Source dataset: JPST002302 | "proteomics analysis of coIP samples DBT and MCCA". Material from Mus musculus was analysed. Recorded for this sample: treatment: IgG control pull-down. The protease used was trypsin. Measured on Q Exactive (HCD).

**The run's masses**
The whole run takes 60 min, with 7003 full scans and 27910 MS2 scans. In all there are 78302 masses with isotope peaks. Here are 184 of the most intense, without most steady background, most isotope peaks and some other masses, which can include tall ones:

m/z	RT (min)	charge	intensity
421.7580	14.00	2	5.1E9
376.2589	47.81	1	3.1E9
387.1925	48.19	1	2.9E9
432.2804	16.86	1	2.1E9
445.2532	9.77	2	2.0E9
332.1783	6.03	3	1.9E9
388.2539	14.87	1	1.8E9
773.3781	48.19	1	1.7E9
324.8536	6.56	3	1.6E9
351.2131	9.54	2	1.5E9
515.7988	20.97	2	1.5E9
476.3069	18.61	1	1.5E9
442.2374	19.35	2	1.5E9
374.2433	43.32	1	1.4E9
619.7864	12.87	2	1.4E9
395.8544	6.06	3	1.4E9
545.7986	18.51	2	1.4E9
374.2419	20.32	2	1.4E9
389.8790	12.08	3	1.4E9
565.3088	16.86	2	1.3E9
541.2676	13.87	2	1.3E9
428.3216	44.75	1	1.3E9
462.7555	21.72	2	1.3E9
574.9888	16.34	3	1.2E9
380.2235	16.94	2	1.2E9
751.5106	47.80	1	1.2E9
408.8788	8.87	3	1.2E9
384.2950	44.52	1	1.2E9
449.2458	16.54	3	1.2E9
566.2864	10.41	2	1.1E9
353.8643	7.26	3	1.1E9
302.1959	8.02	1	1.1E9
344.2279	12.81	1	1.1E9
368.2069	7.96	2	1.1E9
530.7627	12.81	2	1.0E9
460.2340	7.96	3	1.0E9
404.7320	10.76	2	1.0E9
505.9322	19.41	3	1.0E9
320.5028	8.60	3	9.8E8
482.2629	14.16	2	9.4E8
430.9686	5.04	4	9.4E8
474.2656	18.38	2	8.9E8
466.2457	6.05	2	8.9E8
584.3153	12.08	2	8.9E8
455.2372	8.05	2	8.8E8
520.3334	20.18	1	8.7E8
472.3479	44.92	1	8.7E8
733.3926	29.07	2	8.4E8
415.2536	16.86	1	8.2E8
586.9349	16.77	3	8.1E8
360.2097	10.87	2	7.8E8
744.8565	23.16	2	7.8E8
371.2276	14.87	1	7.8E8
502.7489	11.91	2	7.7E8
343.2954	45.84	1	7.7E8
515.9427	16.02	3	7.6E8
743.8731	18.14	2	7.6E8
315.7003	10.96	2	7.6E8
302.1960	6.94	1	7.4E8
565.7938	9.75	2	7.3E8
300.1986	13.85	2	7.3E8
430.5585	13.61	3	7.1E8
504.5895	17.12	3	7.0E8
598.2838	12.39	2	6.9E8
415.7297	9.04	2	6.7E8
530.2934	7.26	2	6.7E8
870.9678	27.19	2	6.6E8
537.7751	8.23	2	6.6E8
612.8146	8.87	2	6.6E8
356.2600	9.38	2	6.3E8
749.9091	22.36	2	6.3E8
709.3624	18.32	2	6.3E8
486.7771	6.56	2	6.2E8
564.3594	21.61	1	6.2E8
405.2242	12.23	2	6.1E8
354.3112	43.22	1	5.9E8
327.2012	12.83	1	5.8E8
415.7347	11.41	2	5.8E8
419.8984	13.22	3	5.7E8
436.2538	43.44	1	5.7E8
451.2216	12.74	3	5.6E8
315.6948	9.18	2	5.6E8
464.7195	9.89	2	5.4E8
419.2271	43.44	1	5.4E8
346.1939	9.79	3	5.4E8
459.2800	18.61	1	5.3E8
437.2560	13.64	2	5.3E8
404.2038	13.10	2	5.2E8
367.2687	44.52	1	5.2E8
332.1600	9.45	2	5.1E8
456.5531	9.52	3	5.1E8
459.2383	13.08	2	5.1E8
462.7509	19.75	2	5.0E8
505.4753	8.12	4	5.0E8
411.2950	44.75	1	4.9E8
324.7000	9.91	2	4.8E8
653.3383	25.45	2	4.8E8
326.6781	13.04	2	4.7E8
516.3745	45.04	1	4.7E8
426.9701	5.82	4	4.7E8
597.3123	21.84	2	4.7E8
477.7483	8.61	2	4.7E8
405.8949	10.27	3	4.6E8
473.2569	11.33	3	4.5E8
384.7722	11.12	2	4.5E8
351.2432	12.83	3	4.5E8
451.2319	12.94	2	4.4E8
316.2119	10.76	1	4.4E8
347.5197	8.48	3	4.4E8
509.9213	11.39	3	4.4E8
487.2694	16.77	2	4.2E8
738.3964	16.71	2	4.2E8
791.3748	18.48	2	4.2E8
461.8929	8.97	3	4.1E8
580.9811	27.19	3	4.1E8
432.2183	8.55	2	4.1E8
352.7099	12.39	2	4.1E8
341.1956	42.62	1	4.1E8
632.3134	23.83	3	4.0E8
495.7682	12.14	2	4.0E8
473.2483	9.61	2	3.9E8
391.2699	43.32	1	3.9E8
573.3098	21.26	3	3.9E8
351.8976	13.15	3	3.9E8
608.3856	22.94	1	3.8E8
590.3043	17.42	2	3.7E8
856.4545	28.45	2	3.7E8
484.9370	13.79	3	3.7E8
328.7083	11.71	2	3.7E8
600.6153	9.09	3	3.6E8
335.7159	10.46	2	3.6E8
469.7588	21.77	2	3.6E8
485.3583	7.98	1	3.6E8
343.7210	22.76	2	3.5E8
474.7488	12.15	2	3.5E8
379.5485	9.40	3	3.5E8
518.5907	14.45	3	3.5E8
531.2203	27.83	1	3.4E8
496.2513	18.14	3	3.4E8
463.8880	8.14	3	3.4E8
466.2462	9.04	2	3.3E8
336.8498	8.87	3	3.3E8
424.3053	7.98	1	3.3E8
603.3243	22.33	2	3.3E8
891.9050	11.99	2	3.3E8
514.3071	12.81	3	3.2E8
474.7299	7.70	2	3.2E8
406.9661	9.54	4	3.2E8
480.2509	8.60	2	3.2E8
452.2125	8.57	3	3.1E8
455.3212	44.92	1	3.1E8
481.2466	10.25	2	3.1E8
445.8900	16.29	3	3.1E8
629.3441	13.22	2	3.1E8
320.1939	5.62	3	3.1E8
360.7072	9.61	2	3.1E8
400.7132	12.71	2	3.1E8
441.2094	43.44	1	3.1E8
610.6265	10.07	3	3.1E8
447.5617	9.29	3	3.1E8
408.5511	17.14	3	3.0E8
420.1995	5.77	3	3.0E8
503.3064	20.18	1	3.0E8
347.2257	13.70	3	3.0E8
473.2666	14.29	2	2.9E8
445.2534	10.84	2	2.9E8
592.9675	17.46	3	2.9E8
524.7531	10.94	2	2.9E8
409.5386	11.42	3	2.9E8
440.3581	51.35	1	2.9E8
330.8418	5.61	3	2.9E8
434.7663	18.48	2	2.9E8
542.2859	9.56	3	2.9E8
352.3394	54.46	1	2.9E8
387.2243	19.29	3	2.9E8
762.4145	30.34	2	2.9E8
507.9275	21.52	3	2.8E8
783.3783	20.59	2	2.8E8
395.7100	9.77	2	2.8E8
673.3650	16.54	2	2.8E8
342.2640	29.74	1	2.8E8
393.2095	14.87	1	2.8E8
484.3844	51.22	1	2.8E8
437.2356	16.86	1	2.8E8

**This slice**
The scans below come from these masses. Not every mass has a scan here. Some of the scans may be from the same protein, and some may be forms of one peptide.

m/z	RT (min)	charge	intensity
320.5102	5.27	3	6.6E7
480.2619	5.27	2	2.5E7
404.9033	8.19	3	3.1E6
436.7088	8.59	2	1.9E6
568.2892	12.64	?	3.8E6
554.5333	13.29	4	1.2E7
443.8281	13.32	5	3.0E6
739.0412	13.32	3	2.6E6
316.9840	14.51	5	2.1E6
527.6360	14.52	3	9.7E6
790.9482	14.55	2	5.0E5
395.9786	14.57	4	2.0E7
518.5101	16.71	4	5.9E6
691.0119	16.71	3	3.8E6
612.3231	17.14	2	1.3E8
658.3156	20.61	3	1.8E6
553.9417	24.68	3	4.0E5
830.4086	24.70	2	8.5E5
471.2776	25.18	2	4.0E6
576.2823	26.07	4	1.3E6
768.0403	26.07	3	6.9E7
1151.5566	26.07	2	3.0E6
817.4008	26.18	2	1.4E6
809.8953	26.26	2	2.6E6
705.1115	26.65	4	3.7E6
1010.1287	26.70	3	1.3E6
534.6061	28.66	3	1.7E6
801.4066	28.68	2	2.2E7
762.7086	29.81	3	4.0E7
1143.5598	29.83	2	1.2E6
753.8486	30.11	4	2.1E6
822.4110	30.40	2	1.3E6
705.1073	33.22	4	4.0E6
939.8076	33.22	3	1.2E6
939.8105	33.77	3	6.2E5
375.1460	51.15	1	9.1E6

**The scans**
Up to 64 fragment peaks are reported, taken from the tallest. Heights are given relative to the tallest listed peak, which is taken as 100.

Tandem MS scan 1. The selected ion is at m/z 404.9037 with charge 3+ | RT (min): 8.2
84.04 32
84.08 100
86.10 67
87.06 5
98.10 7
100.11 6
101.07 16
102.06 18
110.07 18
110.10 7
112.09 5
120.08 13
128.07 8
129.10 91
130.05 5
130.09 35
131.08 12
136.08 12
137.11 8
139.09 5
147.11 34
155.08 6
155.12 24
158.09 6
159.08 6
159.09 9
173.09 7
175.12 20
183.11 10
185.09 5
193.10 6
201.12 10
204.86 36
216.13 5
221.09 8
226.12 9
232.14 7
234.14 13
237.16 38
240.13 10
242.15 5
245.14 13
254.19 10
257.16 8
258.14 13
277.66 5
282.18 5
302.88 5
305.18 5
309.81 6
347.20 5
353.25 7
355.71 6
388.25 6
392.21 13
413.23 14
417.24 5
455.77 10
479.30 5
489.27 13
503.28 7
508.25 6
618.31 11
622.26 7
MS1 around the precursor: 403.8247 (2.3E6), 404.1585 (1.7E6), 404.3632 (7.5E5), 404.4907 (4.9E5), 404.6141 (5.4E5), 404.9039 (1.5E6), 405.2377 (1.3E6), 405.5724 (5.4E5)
Assigned peaks:
* 84.04 = immonium Q-17
* 84.08 = immonium K-17
* 86.10 = immonium L/I
* 87.06 = immonium N
* 98.10 = a1
* 101.07 = immonium Q
* 129.10 = y1-18
* 130.09 = y1-17
* 147.11 = y1
* 237.16 = b2-17
* 254.19 = b2
* 257.16 = y2-18
* 258.14 = y2-17
* 347.20 = b6-17^2+
* 353.25 = b3
* 355.71 = b6^2+
* 388.25 = y3
* 413.23 = b7^2+
* 503.28 = y4
* 618.31 = y5
Possible identities:
- [+26.0157]-VKVNKDDIQK 85%

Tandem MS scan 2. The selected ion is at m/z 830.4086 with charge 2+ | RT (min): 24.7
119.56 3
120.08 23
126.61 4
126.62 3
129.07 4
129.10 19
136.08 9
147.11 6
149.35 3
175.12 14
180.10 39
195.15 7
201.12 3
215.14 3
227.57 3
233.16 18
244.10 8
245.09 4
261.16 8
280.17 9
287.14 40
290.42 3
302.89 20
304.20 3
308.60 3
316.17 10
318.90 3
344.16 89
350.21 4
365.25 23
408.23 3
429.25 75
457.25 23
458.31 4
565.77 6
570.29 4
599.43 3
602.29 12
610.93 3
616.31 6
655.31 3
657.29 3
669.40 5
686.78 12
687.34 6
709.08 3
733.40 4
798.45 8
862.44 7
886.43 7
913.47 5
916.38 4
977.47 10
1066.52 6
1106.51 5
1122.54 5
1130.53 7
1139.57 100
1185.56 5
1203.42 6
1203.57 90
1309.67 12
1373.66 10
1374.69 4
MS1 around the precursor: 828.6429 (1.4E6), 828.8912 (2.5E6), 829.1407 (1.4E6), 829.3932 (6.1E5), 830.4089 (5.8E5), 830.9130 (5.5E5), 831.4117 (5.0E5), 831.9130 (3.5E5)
Assigned peaks:
* 175.12 = y1
* 287.14 = b2
* 316.17 = a3
* 344.16 = b3
* 429.25 = a4
* 457.25 = b4
* 458.31 = y4
* 570.29 = y10-64^2+
* 602.29 = y10^2+
* 669.40 = y6-64
* 687.34 = y12^2+
* 733.40 = y6
* 798.45 = y7-64
* 862.44 = y7
* 913.47 = y8-64
* 977.47 = y8
* 1106.51 = y9
* 1139.57 = y10-64
* 1185.56 = y10-18
* 1203.57 = y10
* 1309.67 = y12-64
* 1373.66 = y12
Possible identities:
- [+42.0106]-IMGIPEDEQM[+15.9949]GLLR 85%

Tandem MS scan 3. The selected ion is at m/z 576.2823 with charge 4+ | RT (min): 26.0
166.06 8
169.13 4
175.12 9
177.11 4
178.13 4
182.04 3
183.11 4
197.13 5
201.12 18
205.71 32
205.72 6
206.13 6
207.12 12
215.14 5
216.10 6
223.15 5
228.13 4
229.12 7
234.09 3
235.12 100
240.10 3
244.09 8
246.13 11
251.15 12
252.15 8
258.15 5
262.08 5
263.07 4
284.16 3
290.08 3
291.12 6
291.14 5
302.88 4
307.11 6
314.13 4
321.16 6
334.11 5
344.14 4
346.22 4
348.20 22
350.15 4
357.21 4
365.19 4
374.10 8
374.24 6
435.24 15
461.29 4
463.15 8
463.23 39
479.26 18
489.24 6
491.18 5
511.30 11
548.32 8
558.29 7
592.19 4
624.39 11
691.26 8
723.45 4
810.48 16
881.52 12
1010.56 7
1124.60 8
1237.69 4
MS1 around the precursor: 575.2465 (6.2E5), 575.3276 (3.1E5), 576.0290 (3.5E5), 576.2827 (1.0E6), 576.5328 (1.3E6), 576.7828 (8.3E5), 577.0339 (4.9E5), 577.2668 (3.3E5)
Assigned peaks:
* 201.12 = a2
* 229.12 = b2
* 258.15 = int. ASV
* 334.11 = int. DM[+15.9949]A
* 344.14 = b3
* 357.21 = y3-17
* 365.19 = int. LHN
* 374.24 = y3
* 463.15 = int. EDM[+15.9949]A
* 491.18 = b4
* 511.30 = y4
* 624.39 = y5
* 691.26 = b6
* 723.45 = y6
* 810.48 = y7
* 881.52 = y8
* 1010.56 = y9
* 1124.60 = y10
* 1237.69 = y11
Possible identities:
- VEDM[+15.9949]AELTC[+57.0215]LNEASVLHNLK 99%

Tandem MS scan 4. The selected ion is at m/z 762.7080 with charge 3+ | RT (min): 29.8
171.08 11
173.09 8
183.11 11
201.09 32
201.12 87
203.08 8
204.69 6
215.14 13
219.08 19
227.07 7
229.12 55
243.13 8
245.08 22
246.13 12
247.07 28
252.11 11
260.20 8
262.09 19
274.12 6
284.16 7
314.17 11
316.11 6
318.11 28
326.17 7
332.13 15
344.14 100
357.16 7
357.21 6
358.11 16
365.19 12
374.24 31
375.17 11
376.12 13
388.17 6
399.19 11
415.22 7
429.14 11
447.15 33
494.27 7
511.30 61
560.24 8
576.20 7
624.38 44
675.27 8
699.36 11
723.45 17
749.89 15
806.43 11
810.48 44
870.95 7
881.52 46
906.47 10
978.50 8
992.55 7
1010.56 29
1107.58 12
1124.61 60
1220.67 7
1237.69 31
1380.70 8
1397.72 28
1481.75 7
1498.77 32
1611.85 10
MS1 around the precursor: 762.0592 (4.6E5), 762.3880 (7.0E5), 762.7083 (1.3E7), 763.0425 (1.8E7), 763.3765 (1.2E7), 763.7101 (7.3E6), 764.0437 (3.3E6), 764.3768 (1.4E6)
Against scan 3, this peptide measures about 16.00 Da lighter. The peaks in common include that scan's y4, y5, y6, y7, y8, y9, y10 and y11. Shifted by that mass: scan 3's b6 to 675.27.
Assigned peaks:
* 173.09 = int. AE-28
* 201.09 = int. AE
* 201.12 = a2
* 203.08 = int. MA
* 215.14 = int. LT
* 219.08 = int. DM-28
* 227.07 = int. ED-18
* 229.12 = b2
* 243.13 = int. EL
* 245.08 = int. ED
* 246.13 = int. C[+57.0215]L-28
* 247.07 = int. DM
* 252.11 = int. HN
* 260.20 = y2
* 262.09 = int. TC[+57.0215]
* 274.12 = int. C[+57.0215]L
* 314.17 = int. AEL
* 318.11 = int. DMA
* 332.13 = int. MAE
* 344.14 = b3
* 357.16 = int. LTC[+57.0215]-18
* 357.21 = y3-17
* 358.11 = int. EDM-18
* 365.19 = int. LHN
* 374.24 = y3
* 375.17 = int. LTC[+57.0215]
* 376.12 = int. EDM
* 388.17 = int. C[+57.0215]LN
* 415.22 = int. AELT
* 447.15 = int. EDMA
* 494.27 = y4-17
* 511.30 = y4
* 624.38 = y5
* 675.27 = b6
* 699.36 = y12^2+
* 723.45 = y6
* 749.89 = y13^2+
* 806.43 = y14^2+
* 810.48 = y7
* 870.95 = y15^2+
* 881.52 = y8
* 906.47 = y16^2+
* 992.55 = y9-18
* 1010.56 = y9
* 1107.58 = y10-17
* 1124.61 = y10
* 1220.67 = y11-17
* 1237.69 = y11
* 1380.70 = y12-17
* 1397.72 = y12
* 1481.75 = y13-17
* 1498.77 = y13
* 1611.85 = y14
Possible identities:
- VEDMAELTC[+57.0215]LNEASVLHNLK 99%

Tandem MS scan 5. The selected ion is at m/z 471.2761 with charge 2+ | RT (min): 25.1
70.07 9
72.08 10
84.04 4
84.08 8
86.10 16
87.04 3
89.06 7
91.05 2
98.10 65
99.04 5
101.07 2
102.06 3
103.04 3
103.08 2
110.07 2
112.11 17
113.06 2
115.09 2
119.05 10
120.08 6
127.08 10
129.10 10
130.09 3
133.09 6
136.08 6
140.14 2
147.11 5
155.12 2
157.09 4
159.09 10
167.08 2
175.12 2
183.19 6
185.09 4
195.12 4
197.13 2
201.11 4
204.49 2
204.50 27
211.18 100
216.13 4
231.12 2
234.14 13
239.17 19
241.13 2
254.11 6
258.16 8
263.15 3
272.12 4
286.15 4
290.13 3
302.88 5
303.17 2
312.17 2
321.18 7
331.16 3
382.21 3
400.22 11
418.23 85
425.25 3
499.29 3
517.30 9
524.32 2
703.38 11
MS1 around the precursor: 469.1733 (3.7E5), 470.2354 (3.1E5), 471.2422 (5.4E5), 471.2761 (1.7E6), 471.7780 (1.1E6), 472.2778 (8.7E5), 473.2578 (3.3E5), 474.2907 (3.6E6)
Assigned peaks:
* 70.07 = immonium P
* 72.08 = immonium V
* 84.08 = immonium K-17
* 86.10 = immonium L/I
* 112.11 = a1
* 129.10 = y1-18
* 130.09 = y1-17
* 147.11 = y1
* 159.09 = immonium W
* 167.08 = int. PS-18
* 185.09 = int. PS
* 197.13 = int. VP
* 211.18 = a2
* 216.13 = y2-18
* 234.14 = y2
* 239.17 = b2
* 254.11 = int. PSS-18
* 258.16 = int. VW-28
* 272.12 = int. PSS
* 286.15 = int. VW
* 303.17 = y3-18
* 321.18 = y3
* 400.22 = y4-18
* 418.23 = y4
* 425.25 = b3
* 499.29 = y5-18
* 517.30 = y5
* 524.32 = b4
* 703.38 = y6
Possible identities:
- [+26.0157]-LVWVPSSK 90%

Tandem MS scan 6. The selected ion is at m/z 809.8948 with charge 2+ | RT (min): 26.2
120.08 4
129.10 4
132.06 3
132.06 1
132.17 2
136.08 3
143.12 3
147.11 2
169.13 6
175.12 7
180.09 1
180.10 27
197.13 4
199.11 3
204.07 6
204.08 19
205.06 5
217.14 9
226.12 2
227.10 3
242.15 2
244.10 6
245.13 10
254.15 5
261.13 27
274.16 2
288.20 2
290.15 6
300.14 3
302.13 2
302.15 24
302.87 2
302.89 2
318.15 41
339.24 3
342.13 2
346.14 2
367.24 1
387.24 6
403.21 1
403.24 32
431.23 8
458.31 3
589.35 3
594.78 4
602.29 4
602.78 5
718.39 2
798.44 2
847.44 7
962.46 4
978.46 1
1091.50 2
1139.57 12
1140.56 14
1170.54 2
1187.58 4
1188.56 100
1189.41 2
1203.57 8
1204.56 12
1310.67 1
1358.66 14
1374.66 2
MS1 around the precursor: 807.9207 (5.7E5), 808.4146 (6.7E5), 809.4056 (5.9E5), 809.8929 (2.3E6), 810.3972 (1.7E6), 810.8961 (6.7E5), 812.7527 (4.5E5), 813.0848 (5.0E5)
Assigned peaks:
* 175.12 = y1
* 197.13 = b2-64
* 199.11 = int. PE-28
* 205.06 = int. M[+15.9949]G
* 227.10 = int. PE
* 254.15 = b3-64
* 261.13 = b2
* 288.20 = y2
* 290.15 = a3
* 300.14 = b3-18
* 302.15 = int. MGL
* 318.15 = b3
* 342.13 = int. PED
* 367.24 = b4-64
* 403.24 = a4
* 431.23 = b4
* 458.31 = y4
* 589.35 = y5
* 594.78 = y10^2+
* 718.39 = y6
* 847.44 = y7
* 962.46 = y8
* 1091.50 = y9
* 1170.54 = y10-18
* 1188.56 = y10
* 1358.66 = y12
Possible identities:
- IM[+15.9949]GIPEDEQ[+0.9840]MGLLR 99%

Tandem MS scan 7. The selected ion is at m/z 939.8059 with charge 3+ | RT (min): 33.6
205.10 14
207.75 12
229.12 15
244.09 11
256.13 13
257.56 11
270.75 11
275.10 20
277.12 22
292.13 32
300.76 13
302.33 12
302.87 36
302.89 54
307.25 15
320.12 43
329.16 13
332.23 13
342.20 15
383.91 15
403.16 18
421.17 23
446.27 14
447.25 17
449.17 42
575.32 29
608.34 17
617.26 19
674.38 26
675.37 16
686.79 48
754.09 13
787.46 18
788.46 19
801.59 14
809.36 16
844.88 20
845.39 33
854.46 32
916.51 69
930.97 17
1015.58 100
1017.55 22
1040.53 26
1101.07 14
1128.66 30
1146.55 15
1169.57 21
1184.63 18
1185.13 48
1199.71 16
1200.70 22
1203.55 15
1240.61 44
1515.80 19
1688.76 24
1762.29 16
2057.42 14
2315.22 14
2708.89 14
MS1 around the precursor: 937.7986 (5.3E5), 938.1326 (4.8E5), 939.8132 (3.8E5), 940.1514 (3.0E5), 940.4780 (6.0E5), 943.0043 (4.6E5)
Assigned peaks:
* 256.13 = int. PAS
* 292.13 = a3
* 320.12 = b3
* 332.23 = y3
* 342.20 = int. IVE
* 421.17 = a4
* 446.27 = y4
* 449.17 = b4
* 575.32 = y5
* 617.26 = b6
* 674.38 = y6
* 787.46 = y7
* 809.36 = b15^2+
* 844.88 = b16^2+
* 916.51 = y8
* 1015.58 = y9
* 1128.66 = y10
* 1184.63 = y22^2+
* 1185.13 = y22^2+ isotope
* 1199.71 = y11
* 1203.55 = b11
* 1688.76 = b16
Possible identities:
- N[+0.9840]GFEPASLKEEVGEEAIVELVENGKK via the M+1 peak 90%

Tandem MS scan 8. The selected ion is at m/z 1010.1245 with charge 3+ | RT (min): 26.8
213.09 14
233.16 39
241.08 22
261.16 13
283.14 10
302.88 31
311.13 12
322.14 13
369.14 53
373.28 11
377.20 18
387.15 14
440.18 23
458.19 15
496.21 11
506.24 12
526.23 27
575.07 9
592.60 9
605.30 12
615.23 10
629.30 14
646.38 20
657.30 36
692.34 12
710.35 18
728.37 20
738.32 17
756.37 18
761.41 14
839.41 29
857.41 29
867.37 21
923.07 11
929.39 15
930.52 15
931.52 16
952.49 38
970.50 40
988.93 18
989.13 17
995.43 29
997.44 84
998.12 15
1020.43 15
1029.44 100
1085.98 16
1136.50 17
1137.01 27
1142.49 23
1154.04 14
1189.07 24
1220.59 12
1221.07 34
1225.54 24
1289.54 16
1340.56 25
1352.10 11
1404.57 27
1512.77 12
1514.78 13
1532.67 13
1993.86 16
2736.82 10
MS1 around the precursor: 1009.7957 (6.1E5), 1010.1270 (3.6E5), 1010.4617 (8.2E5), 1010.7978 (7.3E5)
Assigned peaks:
* 233.16 = a2
* 261.16 = b2
* 283.14 = int. PGQ
* 377.20 = y3
* 506.24 = y4
* 526.23 = int. PGQQD
* 629.30 = a6
* 657.30 = b6
* 728.37 = a7
* 738.32 = y6
* 756.37 = b7
* 839.41 = b8-18
* 857.41 = b8
* 867.37 = y7
* 923.07 = y24^3+
* 952.49 = b9-18
* 970.50 = b9
* 995.43 = y8
* 997.44 = y17-64^2+
* 1020.43 = y17-18^2+
* 1029.44 = y17^2+
* 1085.98 = y18^2+
* 1136.50 = y19^2+
* 1137.01 = b20-17^2+
* 1142.49 = y9
* 1225.54 = y10-64
* 1289.54 = y10
* 1340.56 = y11-64
* 1404.57 = y11
* 1532.67 = y12
* 1993.86 = y17-64
Possible identities:
- FLSN[+0.9840]GHVTIPGQQDKDM[+15.9949]FQETMEAMR via the M+1 peak 90%

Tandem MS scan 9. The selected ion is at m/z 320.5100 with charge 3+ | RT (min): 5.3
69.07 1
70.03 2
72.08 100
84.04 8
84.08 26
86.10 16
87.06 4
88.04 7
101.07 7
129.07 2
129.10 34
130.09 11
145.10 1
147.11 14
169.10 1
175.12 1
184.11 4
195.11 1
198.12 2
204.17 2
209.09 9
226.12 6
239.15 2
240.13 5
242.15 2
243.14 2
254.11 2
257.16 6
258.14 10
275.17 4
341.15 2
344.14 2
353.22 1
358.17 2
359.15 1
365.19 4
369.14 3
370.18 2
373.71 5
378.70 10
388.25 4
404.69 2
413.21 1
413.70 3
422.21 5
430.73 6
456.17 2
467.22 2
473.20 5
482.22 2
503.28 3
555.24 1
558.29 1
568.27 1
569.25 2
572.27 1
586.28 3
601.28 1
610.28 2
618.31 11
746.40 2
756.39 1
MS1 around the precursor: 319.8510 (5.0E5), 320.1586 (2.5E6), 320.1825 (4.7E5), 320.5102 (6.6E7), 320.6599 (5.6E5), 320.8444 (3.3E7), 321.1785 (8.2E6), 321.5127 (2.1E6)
Compared with scan 1, this peptide measures about 253.18 Da lighter. Shared peaks include that scan's y1, y3, y4 and y5.
Assigned peaks:
* 72.08 = immonium V
* 84.04 = immonium Q-17
* 84.08 = immonium K-17
* 86.10 = immonium L/I
* 87.06 = immonium N
* 88.04 = immonium D
* 101.07 = immonium Q
* 129.10 = y1-18
* 130.09 = y1-17
* 147.11 = y1
* 242.15 = int. IQ
* 243.14 = int. NK
* 257.16 = y2-18
* 258.14 = y2-17
* 275.17 = y2
* 344.14 = int. DDI
* 358.17 = int. NKD
* 359.15 = int. KDD
* 365.19 = y6-17^2+
* 373.71 = y6^2+
* 388.25 = y3
* 422.21 = y7-17^2+
* 430.73 = y7^2+
* 473.20 = int. NKDD
* 503.28 = y4
* 555.24 = b5-17
* 572.27 = b5
* 601.28 = y5-17
* 618.31 = y5
* 746.40 = y6
Possible identities:
- VNKDDIQK 99%

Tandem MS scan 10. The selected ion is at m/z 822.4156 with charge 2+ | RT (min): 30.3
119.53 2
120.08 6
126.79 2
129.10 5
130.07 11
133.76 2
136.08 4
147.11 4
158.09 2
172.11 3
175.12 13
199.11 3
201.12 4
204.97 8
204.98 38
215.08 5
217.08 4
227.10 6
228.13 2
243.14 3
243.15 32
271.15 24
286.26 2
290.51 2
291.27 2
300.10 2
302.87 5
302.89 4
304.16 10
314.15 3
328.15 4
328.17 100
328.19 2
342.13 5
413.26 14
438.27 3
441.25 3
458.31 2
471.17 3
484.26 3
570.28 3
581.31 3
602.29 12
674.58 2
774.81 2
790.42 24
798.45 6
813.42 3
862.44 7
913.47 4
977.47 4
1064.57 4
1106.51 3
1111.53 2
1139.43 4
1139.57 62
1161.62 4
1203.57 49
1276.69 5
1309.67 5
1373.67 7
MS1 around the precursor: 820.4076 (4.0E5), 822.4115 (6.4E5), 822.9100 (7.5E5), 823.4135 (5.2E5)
Compared with scan 2, this peptide measures about 15.99 Da lighter. Recurring here: that scan's y1, y4, y7, y8, y9, y10, y10^2+ and y12. Shifted by that mass: scan 2's b3 to 328.17, b4 to 441.25.
Assigned peaks:
* 158.09 = y1-17
* 175.12 = y1
* 199.11 = int. PE-28
* 227.10 = int. PE
* 243.15 = a2
* 271.15 = b2
* 328.17 = b3
* 342.13 = int. PED
* 413.26 = a4
* 441.25 = b4
* 458.31 = y4
* 471.17 = int. PEDE
* 570.28 = y10-64^2+
* 602.29 = y10^2+
* 798.45 = y7-64
* 862.44 = y7
* 913.47 = y8-64
* 977.47 = y8
* 1106.51 = y9
* 1139.57 = y10-64
* 1203.57 = y10
* 1309.67 = y12-64
* 1373.67 = y12
Possible identities:
- [+26.0157]-IMGIPEDEQM[+15.9949]GLLR 85%

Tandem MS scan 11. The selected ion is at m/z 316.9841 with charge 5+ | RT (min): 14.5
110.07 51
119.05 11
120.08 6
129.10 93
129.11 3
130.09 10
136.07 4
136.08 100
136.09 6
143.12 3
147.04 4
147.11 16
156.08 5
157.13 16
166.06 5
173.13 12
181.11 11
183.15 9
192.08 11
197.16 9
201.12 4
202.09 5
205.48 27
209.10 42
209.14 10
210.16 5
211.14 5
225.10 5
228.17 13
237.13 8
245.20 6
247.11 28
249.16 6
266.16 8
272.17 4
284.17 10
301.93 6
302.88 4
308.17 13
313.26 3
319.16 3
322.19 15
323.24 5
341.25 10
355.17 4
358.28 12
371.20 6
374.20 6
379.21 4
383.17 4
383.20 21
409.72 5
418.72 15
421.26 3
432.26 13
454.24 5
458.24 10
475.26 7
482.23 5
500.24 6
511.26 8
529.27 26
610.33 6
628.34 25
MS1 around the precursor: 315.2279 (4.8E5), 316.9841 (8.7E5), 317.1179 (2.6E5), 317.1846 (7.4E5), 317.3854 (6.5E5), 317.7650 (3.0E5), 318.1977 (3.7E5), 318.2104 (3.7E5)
Assigned peaks:
* 110.07 = immonium H
* 129.10 = y1-18
* 130.09 = y1-17
* 136.08 = immonium Y
* 147.11 = y1
* 181.11 = int. AH-28
* 209.10 = int. AH
* 209.14 = int. HV-28
* 210.16 = b2-18
* 211.14 = b2-17
* 225.10 = int. SH
* 228.17 = b2
* 237.13 = int. HV
* 266.16 = y2-18
* 284.17 = y2
* 308.17 = int. AHV
* 313.26 = a3
* 322.19 = int. LAH
* 323.24 = b3-18
* 341.25 = b3
* 371.20 = y3
* 374.20 = y7-18^2+
* 379.21 = int. AHVA
* 383.17 = int. ASSH
* 383.20 = y7^2+
* 409.72 = y8-18^2+
* 418.72 = y8^2+
* 421.26 = int. LAHV
* 458.24 = y4
* 475.26 = y9^2+
* 511.26 = y5-18
* 529.27 = y5
* 610.33 = y6-18
* 628.34 = y6
Possible identities:
- KVIQYLAHVASSHK 99%

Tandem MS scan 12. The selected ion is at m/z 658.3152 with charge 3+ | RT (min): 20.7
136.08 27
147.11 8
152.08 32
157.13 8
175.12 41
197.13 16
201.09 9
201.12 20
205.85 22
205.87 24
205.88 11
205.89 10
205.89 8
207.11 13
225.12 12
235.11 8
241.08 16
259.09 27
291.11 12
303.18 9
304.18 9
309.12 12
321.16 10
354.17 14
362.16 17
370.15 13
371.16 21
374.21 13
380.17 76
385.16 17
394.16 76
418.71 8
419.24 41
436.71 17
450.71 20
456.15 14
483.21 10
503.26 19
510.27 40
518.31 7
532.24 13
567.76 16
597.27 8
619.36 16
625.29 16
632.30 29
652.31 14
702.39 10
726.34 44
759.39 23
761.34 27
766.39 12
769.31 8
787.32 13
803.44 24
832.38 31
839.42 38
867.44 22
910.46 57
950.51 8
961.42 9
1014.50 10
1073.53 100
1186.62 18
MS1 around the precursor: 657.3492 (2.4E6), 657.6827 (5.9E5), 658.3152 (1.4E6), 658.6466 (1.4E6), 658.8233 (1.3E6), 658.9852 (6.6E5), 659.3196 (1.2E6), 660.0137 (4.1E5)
Assigned peaks:
* 136.08 = immonium Y
* 152.08 = a1
* 175.12 = y1
* 207.11 = int. YA-28
* 235.11 = int. YA
* 291.11 = b2-18
* 309.12 = b2
* 321.16 = y2-17
* 385.16 = b6-18^2+
* 394.16 = b6^2+
* 450.71 = b7^2+
* 456.15 = b3
* 510.27 = y4
* 532.24 = b8^2+
* 567.76 = b9^2+
* 625.29 = y5
* 652.31 = p-18^3+
* 726.34 = y6
* 759.39 = y13^2+
* 769.31 = b6-18
* 787.32 = b6
* 839.42 = y7
* 910.46 = y8
* 1073.53 = y9
* 1186.62 = y10
Possible identities:
- [+42.0106]-HEM[+15.9949]PPHIYAITDTAYR 80%

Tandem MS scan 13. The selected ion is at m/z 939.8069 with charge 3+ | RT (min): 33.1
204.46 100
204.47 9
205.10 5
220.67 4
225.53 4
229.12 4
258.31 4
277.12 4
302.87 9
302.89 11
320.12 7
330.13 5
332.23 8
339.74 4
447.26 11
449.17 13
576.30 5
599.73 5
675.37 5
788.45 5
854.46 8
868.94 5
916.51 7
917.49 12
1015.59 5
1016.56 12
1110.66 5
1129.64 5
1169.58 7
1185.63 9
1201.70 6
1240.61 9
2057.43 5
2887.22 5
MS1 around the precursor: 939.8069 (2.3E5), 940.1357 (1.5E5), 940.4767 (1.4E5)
Assigned peaks:
* 320.12 = b3
* 330.13 = int. EEA
* 332.23 = y3
* 447.26 = y4
* 449.17 = b4
* 576.30 = y5
* 675.37 = y6
* 788.45 = y7
* 917.49 = y8
* 1016.56 = y9
* 1129.64 = y10
Possible identities:
- N[+0.9840]GFEPASLKEEVGEEAIVELVEN[+0.9840]GKK 85%

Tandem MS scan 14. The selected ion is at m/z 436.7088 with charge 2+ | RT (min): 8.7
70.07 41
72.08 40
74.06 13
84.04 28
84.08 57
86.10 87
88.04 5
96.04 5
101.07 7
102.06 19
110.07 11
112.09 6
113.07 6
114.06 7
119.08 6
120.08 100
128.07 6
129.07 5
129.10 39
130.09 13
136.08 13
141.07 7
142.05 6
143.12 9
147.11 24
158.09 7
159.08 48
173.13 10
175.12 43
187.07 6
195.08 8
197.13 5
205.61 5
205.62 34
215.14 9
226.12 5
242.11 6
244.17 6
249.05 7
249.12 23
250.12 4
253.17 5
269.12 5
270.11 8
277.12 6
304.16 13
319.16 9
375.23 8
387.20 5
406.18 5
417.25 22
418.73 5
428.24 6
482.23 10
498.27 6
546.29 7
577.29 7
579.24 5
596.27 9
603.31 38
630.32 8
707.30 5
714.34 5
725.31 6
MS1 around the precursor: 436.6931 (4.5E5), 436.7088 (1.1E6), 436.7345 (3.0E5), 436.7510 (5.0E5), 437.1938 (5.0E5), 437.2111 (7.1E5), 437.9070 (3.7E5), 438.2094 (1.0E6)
Assigned peaks:
* 84.04 = immonium E-18
* 86.10 = immonium L/I
* 88.04 = immonium D
* 101.07 = immonium Q
* 102.06 = immonium E
* 112.09 = immonium R-17
* 114.06 = a1
* 142.05 = b1
* 158.09 = y1-17
* 175.12 = y1
* 242.11 = a2
* 270.11 = b2
* 304.16 = y2
* 417.25 = y3
* 546.29 = y4
* 603.31 = y5
* 714.34 = y6-17
Possible identities:
- [+26.0157]-DQGELER 90%

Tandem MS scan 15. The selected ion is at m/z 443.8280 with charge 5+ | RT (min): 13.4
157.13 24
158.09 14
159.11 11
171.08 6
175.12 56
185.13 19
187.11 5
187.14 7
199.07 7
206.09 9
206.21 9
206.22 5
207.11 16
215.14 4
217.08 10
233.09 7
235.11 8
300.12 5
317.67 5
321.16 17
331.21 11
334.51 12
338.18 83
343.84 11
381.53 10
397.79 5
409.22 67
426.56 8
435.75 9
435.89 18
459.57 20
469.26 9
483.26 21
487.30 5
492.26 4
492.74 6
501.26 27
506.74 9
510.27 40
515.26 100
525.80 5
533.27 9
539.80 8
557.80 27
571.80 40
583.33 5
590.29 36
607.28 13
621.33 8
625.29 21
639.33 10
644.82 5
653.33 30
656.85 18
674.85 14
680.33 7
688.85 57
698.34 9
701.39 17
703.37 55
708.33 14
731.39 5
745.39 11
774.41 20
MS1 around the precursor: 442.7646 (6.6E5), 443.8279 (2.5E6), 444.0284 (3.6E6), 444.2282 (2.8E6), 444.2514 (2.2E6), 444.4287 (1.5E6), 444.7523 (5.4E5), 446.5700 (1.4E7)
Assigned peaks:
* 157.13 = int. AI-28
* 158.09 = y1-17
* 175.12 = y1
* 185.13 = int. AI
* 187.14 = int. IT-28
* 199.07 = int. TD-18
* 207.11 = int. YA-28
* 215.14 = int. IT
* 217.08 = int. TD
* 235.11 = int. YA
* 321.16 = y2-17
* 338.18 = y2
* 343.84 = b8^3+
* 381.53 = b9^3+
* 409.22 = y3
* 435.89 = b10^3+
* 459.57 = b11^3+
* 492.26 = y4-18
* 506.74 = b8-17^2+
* 510.27 = y4
* 515.26 = b8^2+
* 571.80 = b9^2+
* 607.28 = y5-18
* 625.29 = y5
* 644.82 = b10-17^2+
* 653.33 = b10^2+
* 680.33 = b5-18
* 688.85 = b11^2+
* 698.34 = b5
* 708.33 = y6-18
* 731.39 = b6-64
* 745.39 = b12^2+
Possible identities:
- KRHEM[+15.9949]PPHIYAITDTAYR 99%

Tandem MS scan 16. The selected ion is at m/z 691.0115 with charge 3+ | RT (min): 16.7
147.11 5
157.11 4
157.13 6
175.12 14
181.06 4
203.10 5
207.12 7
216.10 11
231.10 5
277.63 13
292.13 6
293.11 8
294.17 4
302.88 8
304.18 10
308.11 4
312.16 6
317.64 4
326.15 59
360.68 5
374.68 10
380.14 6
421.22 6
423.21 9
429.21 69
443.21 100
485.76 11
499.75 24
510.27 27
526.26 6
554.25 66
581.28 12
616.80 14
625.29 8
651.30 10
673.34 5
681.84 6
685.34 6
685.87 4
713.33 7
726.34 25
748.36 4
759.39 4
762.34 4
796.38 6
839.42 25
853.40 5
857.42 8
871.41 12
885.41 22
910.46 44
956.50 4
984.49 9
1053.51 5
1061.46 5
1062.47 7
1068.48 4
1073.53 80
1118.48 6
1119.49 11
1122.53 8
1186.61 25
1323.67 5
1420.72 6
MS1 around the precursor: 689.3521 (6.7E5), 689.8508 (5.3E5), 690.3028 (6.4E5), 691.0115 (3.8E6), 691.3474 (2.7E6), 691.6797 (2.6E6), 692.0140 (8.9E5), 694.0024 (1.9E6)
Against scan 15, this peptide measures about 144.09 Da lighter. Shared peaks include that scan's y1, y4 and y5. Moved by the same mass, divided by the ion's charge: that scan's b5 to 554.25 (b4 here), b8^2+ to 443.21 (b7^2+ here), b9^2+ to 499.75 (b8^2+ here), b10^2+ to 581.28 (b9^2+ here), b11^2+ to 616.80 (b10^2+ here).
Assigned peaks:
* 157.11 = y1-18
* 175.12 = y1
* 203.10 = b3-18^2+
* 277.63 = b4^2+
* 294.17 = b2
* 317.64 = b5-17^2+
* 326.15 = b5^2+
* 374.68 = b6^2+
* 423.21 = b3
* 443.21 = b7^2+
* 499.75 = b8^2+
* 510.27 = y4
* 526.26 = a4
* 554.25 = b4
* 581.28 = b9^2+
* 616.80 = b10^2+
* 625.29 = y5
* 651.30 = b5
* 673.34 = b11^2+
* 685.34 = p-17^3+
* 726.34 = y6
* 748.36 = b6
* 759.39 = y13^2+
* 839.42 = y7
* 857.42 = a7
* 885.41 = b7
* 910.46 = y8
* 1073.53 = y9
* 1186.61 = y10
* 1323.67 = y11
* 1420.72 = y12
Possible identities:
- RHEMPPHIYAITDTAYR 99%

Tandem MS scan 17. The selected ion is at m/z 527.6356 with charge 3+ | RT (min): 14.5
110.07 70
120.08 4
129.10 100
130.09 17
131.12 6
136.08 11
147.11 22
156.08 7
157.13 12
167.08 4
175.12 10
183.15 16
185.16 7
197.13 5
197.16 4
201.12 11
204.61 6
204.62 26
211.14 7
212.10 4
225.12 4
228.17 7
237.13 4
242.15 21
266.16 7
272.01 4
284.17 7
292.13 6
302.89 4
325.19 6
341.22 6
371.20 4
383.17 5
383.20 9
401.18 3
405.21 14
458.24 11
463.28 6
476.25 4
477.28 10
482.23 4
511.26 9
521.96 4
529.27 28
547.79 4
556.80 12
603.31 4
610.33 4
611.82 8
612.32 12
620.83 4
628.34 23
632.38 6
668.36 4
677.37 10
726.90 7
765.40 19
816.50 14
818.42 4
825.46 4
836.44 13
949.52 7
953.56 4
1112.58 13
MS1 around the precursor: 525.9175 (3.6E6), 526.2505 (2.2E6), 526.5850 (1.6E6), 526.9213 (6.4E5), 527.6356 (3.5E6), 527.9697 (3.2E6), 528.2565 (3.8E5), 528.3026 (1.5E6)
Same neutral mass as scan 11, at another charge and at about the same time. Recurring here: scan 11's b2, y1, y2, y3, y4, y5, y6 and y7^2+.
Assigned peaks:
* 110.07 = immonium H
* 129.10 = y1-18
* 130.09 = y1-17
* 136.08 = immonium Y
* 147.11 = y1
* 211.14 = b2-17
* 228.17 = b2
* 237.13 = int. HV
* 242.15 = int. IQ
* 266.16 = y2-18
* 284.17 = y2
* 292.13 = int. QY
* 341.22 = int. VIQ
* 371.20 = y3
* 383.17 = int. ASSH
* 383.20 = y7^2+
* 405.21 = int. IQY
* 458.24 = y4
* 476.25 = int. QYLA
* 477.28 = b8^2+
* 511.26 = y5-18
* 521.96 = p-17^3+
* 529.27 = y5
* 547.79 = y10-18^2+
* 556.80 = y10^2+
* 610.33 = y6-18
* 611.82 = y11-18^2+
* 612.32 = y11-17^2+
* 620.83 = y11^2+
* 628.34 = y6
* 632.38 = b5
* 668.36 = y12-18^2+
* 677.37 = y12^2+
* 726.90 = y13^2+
* 765.40 = y7
* 816.50 = b7
* 818.42 = y8-18
* 836.44 = y8
* 949.52 = y9
* 953.56 = b8
* 1112.58 = y10
Possible identities:
- KVIQYLAHVASSHK 99%

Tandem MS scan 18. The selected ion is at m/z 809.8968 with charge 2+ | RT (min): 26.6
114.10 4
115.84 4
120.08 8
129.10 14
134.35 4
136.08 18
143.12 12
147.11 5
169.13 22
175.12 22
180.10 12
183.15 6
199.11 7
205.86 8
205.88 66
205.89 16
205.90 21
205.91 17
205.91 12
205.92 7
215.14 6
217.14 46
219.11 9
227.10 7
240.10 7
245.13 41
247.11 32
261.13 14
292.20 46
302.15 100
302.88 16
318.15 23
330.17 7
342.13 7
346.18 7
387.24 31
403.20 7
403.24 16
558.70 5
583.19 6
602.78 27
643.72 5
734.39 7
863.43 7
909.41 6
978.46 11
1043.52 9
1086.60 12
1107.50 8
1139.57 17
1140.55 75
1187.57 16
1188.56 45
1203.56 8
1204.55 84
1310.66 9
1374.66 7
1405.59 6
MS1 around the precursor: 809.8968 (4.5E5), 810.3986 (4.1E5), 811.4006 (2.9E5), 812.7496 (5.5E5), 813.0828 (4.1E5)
Assigned peaks:
* 175.12 = y1
* 217.14 = a2
* 245.13 = b2
* 302.15 = b3
* 318.15 = int. M[+15.9949]GL
* 342.13 = int. PED
* 602.78 = y10^2+
* 734.39 = y6
* 863.43 = y7
* 978.46 = y8
* 1107.50 = y9
* 1140.55 = y10-64
* 1204.55 = y10
* 1310.66 = y12-64
* 1374.66 = y12
Possible identities:
- IMGIPEDEQ[+0.9840]M[+15.9949]GLLR 90%

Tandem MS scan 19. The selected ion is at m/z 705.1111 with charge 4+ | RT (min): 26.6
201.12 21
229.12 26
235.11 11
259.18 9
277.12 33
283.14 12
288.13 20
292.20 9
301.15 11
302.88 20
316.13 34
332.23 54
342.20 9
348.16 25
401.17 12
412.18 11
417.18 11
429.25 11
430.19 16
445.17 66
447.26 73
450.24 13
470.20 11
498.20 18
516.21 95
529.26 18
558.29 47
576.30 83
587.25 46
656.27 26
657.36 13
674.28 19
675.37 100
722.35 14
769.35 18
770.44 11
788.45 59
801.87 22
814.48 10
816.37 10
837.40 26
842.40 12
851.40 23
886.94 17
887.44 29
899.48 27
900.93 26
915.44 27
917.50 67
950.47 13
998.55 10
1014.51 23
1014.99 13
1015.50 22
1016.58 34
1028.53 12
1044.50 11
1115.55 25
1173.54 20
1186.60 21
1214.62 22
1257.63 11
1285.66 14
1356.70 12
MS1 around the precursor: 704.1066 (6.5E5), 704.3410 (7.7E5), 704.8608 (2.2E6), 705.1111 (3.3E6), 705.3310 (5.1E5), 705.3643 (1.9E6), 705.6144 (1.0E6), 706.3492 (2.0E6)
Assigned peaks:
* 301.15 = int. N[+0.9840]GK
* 332.23 = y3
* 342.20 = int. IVE
* 401.17 = int. VEN[+0.9840]G
* 429.25 = y4-18
* 430.19 = int. EN[+0.9840]GK
* 447.26 = y4
* 450.24 = y8-18^2+
* 558.29 = y5-18
* 576.30 = y5
* 657.36 = y6-18
* 675.37 = y6
* 770.44 = y7-18
* 788.45 = y7
* 899.48 = y8-18
* 900.93 = b17^2+
* 917.50 = y8
* 950.47 = b18^2+
* 998.55 = y9-18
* 1014.99 = b19^2+
* 1015.50 = b19^2+ isotope
Possible identities:
- NGFEPASLKEEVGEEAIVELVEN[+0.9840]GKK via the M+1 peak 85%

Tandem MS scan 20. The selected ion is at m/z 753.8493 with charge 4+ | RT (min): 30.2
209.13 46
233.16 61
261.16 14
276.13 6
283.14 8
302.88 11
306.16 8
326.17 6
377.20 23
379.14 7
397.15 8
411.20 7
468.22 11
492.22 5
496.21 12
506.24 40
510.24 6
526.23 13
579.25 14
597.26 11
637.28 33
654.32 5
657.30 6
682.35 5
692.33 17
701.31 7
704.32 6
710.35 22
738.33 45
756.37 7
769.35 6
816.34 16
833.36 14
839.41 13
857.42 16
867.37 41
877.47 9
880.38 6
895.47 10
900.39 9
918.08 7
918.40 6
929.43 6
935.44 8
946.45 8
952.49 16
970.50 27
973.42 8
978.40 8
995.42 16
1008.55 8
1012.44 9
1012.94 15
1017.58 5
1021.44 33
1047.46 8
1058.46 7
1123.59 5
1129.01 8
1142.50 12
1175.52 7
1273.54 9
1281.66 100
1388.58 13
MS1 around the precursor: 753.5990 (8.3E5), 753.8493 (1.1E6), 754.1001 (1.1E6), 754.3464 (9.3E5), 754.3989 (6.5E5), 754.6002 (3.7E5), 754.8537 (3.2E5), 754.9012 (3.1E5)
Assigned peaks:
* 233.16 = a2
* 261.16 = b2
* 276.13 = int. FQ
* 283.14 = int. PGQ
* 306.16 = y2
* 377.20 = y3
* 397.15 = int. SN[+0.9840]GH
* 411.20 = int. PGQQ
* 506.24 = y4
* 526.23 = int. PGQQD
* 637.28 = y5
* 654.32 = int. PGQQDK
* 657.30 = b6
* 738.33 = y6
* 756.37 = b7
* 839.41 = b8-18
* 857.42 = b8
* 867.37 = y7
* 880.38 = y14^2+
* 935.44 = b17^2+
* 952.49 = b9-18
* 970.50 = b9
* 978.40 = y8-17
* 995.42 = y8
* 1012.44 = y17-18^2+
* 1012.94 = y17-17^2+
* 1021.44 = y17^2+
* 1129.01 = b20-17^2+
* 1142.50 = y9
* 1273.54 = y10
* 1388.58 = y11
Possible identities:
- FLSN[+0.9840]GHVTIPGQQDKDMFQETMEAMR via the M+1 peak 90%

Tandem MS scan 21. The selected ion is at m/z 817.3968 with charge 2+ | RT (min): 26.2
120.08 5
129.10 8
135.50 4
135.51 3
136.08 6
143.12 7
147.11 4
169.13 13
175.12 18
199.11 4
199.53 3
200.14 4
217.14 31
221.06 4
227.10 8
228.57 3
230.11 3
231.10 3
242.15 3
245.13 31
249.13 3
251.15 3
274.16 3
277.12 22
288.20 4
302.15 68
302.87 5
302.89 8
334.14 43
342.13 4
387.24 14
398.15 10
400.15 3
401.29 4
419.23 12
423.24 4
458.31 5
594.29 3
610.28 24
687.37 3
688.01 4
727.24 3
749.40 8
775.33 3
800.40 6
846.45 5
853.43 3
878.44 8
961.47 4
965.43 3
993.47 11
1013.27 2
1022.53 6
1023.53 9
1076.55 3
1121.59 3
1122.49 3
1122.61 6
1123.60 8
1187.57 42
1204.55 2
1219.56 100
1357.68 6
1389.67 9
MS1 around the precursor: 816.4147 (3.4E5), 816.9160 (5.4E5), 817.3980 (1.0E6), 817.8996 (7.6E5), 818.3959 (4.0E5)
Against scan 18, this peptide measures about 15.00 Da heavier. Recurring here: that scan's b2, b3 and y1. Moved by the same mass, divided by the ion's charge: scan 18's y6 to 749.40, y7 to 878.44, y8 to 993.47, y10 to 1219.56, y10^2+ to 610.28.
Assigned peaks:
* 175.12 = y1
* 199.11 = int. PE-28
* 217.14 = a2
* 221.06 = int. M[+31.9898]G
* 227.10 = int. PE
* 245.13 = b2
* 274.16 = a3
* 288.20 = y2
* 302.15 = b3
* 334.14 = int. M[+31.9898]GL
* 342.13 = int. PED
* 401.29 = y3
* 458.31 = y4
* 610.28 = y10^2+
* 749.40 = y6
* 878.44 = y7
* 993.47 = y8
* 1219.56 = y10
* 1389.67 = y12
Possible identities:
- IMGIPEDEQM[+31.9898]GLLR 90%

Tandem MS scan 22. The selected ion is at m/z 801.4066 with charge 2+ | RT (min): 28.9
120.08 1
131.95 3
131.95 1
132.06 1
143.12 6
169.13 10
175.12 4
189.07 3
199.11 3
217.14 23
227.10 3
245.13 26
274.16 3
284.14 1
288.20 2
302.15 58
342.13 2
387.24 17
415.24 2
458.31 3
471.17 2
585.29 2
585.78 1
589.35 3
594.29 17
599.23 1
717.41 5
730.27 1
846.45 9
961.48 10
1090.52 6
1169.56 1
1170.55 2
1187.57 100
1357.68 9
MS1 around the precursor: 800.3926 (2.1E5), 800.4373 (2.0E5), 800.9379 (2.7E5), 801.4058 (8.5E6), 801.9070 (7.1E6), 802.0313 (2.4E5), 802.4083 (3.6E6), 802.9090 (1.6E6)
Compared with scan 21, this peptide measures about 31.98 Da lighter. Recurring here: that scan's b2, b3, y1, y2 and y4. Moved by the same mass, divided by the ion's charge: that scan's y6 to 717.41, y7 to 846.45, y8 to 961.48, y10 to 1187.57, y10^2+ to 594.29.
Assigned peaks:
* 175.12 = y1
* 189.07 = int. MG
* 199.11 = int. PE-28
* 217.14 = a2
* 227.10 = int. PE
* 245.13 = b2
* 274.16 = a3
* 284.14 = b3-18
* 288.20 = y2
* 302.15 = b3
* 342.13 = int. PED
* 387.24 = a4
* 415.24 = b4
* 458.31 = y4
* 471.17 = int. PEDE
* 585.29 = y10-18^2+
* 585.78 = y10-17^2+
* 589.35 = y5
* 594.29 = y10^2+
* 599.23 = int. PEDEQ
* 717.41 = y6
* 730.27 = int. PEDEQM
* 846.45 = y7
* 961.48 = y8
* 1090.52 = y9
* 1169.56 = y10-18
* 1170.55 = y10-17
* 1187.57 = y10
* 1357.68 = y12
Possible identities:
- IMGIPEDEQMGLLR 99%

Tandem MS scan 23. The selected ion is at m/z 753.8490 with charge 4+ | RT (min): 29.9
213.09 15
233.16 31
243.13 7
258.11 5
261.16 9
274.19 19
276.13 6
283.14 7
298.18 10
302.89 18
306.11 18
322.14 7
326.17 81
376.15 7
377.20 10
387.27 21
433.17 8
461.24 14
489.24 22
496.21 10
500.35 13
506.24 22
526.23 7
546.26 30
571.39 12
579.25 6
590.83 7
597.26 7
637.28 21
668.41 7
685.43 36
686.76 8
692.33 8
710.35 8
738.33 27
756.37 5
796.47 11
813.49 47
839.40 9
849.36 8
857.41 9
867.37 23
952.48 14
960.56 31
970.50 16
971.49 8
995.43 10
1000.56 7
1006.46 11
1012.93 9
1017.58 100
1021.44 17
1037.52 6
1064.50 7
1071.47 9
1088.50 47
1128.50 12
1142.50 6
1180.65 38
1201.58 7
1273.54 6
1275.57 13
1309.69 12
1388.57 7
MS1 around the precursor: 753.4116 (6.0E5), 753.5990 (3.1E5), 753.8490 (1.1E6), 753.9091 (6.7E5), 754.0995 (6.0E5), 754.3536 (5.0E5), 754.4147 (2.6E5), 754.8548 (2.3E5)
Assigned peaks:
* 233.16 = a2
* 261.16 = b2
* 283.14 = int. PGQ
* 377.20 = y3
* 433.17 = int. TMEA
* 506.24 = y4
* 526.23 = int. PGQQD
* 637.28 = y5
* 738.33 = y6
* 756.37 = b7
* 839.40 = b8-18
* 849.36 = y7-18
* 857.41 = b8
* 867.37 = y7
* 952.48 = b9-18
* 970.50 = b9
* 995.43 = y8
* 1012.93 = y17-17^2+
* 1021.44 = y17^2+
* 1064.50 = b19-17^2+
* 1128.50 = y19^2+
* 1142.50 = y9
* 1273.54 = y10
* 1388.57 = y11
Possible identities:
- FLSN[+0.9840]GHVTIPGQQDKDMFQETMEAMR via the M+1 peak 90%

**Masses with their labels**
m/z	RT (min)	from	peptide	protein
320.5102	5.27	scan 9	VNKDDIQK	Myh9 (or a close relative)
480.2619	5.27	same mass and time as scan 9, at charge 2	VNKDDIQK	Myh9 (or a close relative)
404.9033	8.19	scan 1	[+26.0157]-VKVNKDDIQK	Myh9
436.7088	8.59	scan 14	[+26.0157]-DQGELER	Myh9
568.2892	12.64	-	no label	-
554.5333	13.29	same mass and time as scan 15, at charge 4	KRHEM[+15.9949]PPHIYAITDTAYR	Myh9
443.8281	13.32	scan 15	KRHEM[+15.9949]PPHIYAITDTAYR	Myh9
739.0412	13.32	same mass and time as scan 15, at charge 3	KRHEM[+15.9949]PPHIYAITDTAYR	Myh9
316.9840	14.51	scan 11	KVIQYLAHVASSHK	Myh9 (or a close relative)
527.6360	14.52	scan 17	KVIQYLAHVASSHK	Myh9 (or a close relative)
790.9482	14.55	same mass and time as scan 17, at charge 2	KVIQYLAHVASSHK	Myh9 (or a close relative)
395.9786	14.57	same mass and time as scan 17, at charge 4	KVIQYLAHVASSHK	Myh9 (or a close relative)
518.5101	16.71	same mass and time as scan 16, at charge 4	RHEMPPHIYAITDTAYR	Myh9
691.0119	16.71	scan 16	RHEMPPHIYAITDTAYR	Myh9
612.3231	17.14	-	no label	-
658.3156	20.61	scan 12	[+42.0106]-HEM[+15.9949]PPHIYAITDTAYR (uncertain)	Myh9, if the peptide is right
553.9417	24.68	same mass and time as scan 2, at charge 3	[+42.0106]-IMGIPEDEQM[+15.9949]GLLR	Myh9
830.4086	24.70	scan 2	[+42.0106]-IMGIPEDEQM[+15.9949]GLLR	Myh9
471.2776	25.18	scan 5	[+26.0157]-LVWVPSSK	Myh9
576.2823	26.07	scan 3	VEDM[+15.9949]AELTC[+57.0215]LNEASVLHNLK	Myh9 (or a close relative)
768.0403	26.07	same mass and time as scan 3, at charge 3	VEDM[+15.9949]AELTC[+57.0215]LNEASVLHNLK	Myh9 (or a close relative)
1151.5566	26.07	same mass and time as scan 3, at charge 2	VEDM[+15.9949]AELTC[+57.0215]LNEASVLHNLK	Myh9 (or a close relative)
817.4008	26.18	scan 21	IMGIPEDEQM[+31.9898]GLLR	Myh9
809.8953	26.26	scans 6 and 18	IM[+15.9949]GIPEDEQ[+0.9840]MGLLR	Myh9
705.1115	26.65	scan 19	NGFEPASLKEEVGEEAIVELVEN[+0.9840]GKK via the M+1 peak	Myh9
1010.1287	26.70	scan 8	FLSN[+0.9840]GHVTIPGQQDKDM[+15.9949]FQETMEAMR via the M+1 peak	Myh9
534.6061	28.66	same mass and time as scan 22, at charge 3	IMGIPEDEQMGLLR	Myh9
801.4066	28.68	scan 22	IMGIPEDEQMGLLR	Myh9
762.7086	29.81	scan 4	VEDMAELTC[+57.0215]LNEASVLHNLK	Myh9 (or a close relative)
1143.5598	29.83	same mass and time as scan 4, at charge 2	VEDMAELTC[+57.0215]LNEASVLHNLK	Myh9 (or a close relative)
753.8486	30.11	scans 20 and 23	FLSN[+0.9840]GHVTIPGQQDKDMFQETMEAMR via the M+1 peak	Myh9
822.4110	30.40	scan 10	[+26.0157]-IMGIPEDEQM[+15.9949]GLLR	Myh9
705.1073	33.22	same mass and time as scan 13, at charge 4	N[+0.9840]GFEPASLKEEVGEEAIVELVEN[+0.9840]GKK	Myh9
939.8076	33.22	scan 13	N[+0.9840]GFEPASLKEEVGEEAIVELVEN[+0.9840]GKK	Myh9
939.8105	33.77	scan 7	N[+0.9840]GFEPASLKEEVGEEAIVELVENGKK via the M+1 peak	Myh9
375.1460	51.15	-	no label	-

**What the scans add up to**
- Scans 1, 2, 3, 4, 5, 6, 7, 8, 9, 10, 11, 13, 14, 15, 16, 17, 18, 19, 20, 21, 22 and 23: 11 peptides of Myosin-9 (Myh9, Q8VDD5). These scans cover residues 31-74, 83-102, 142-159, 186-199, 203-209 and 302-341 of its 1960 residues. 3 of the peptides could also come from a close relative. Scan 12 may belong here too.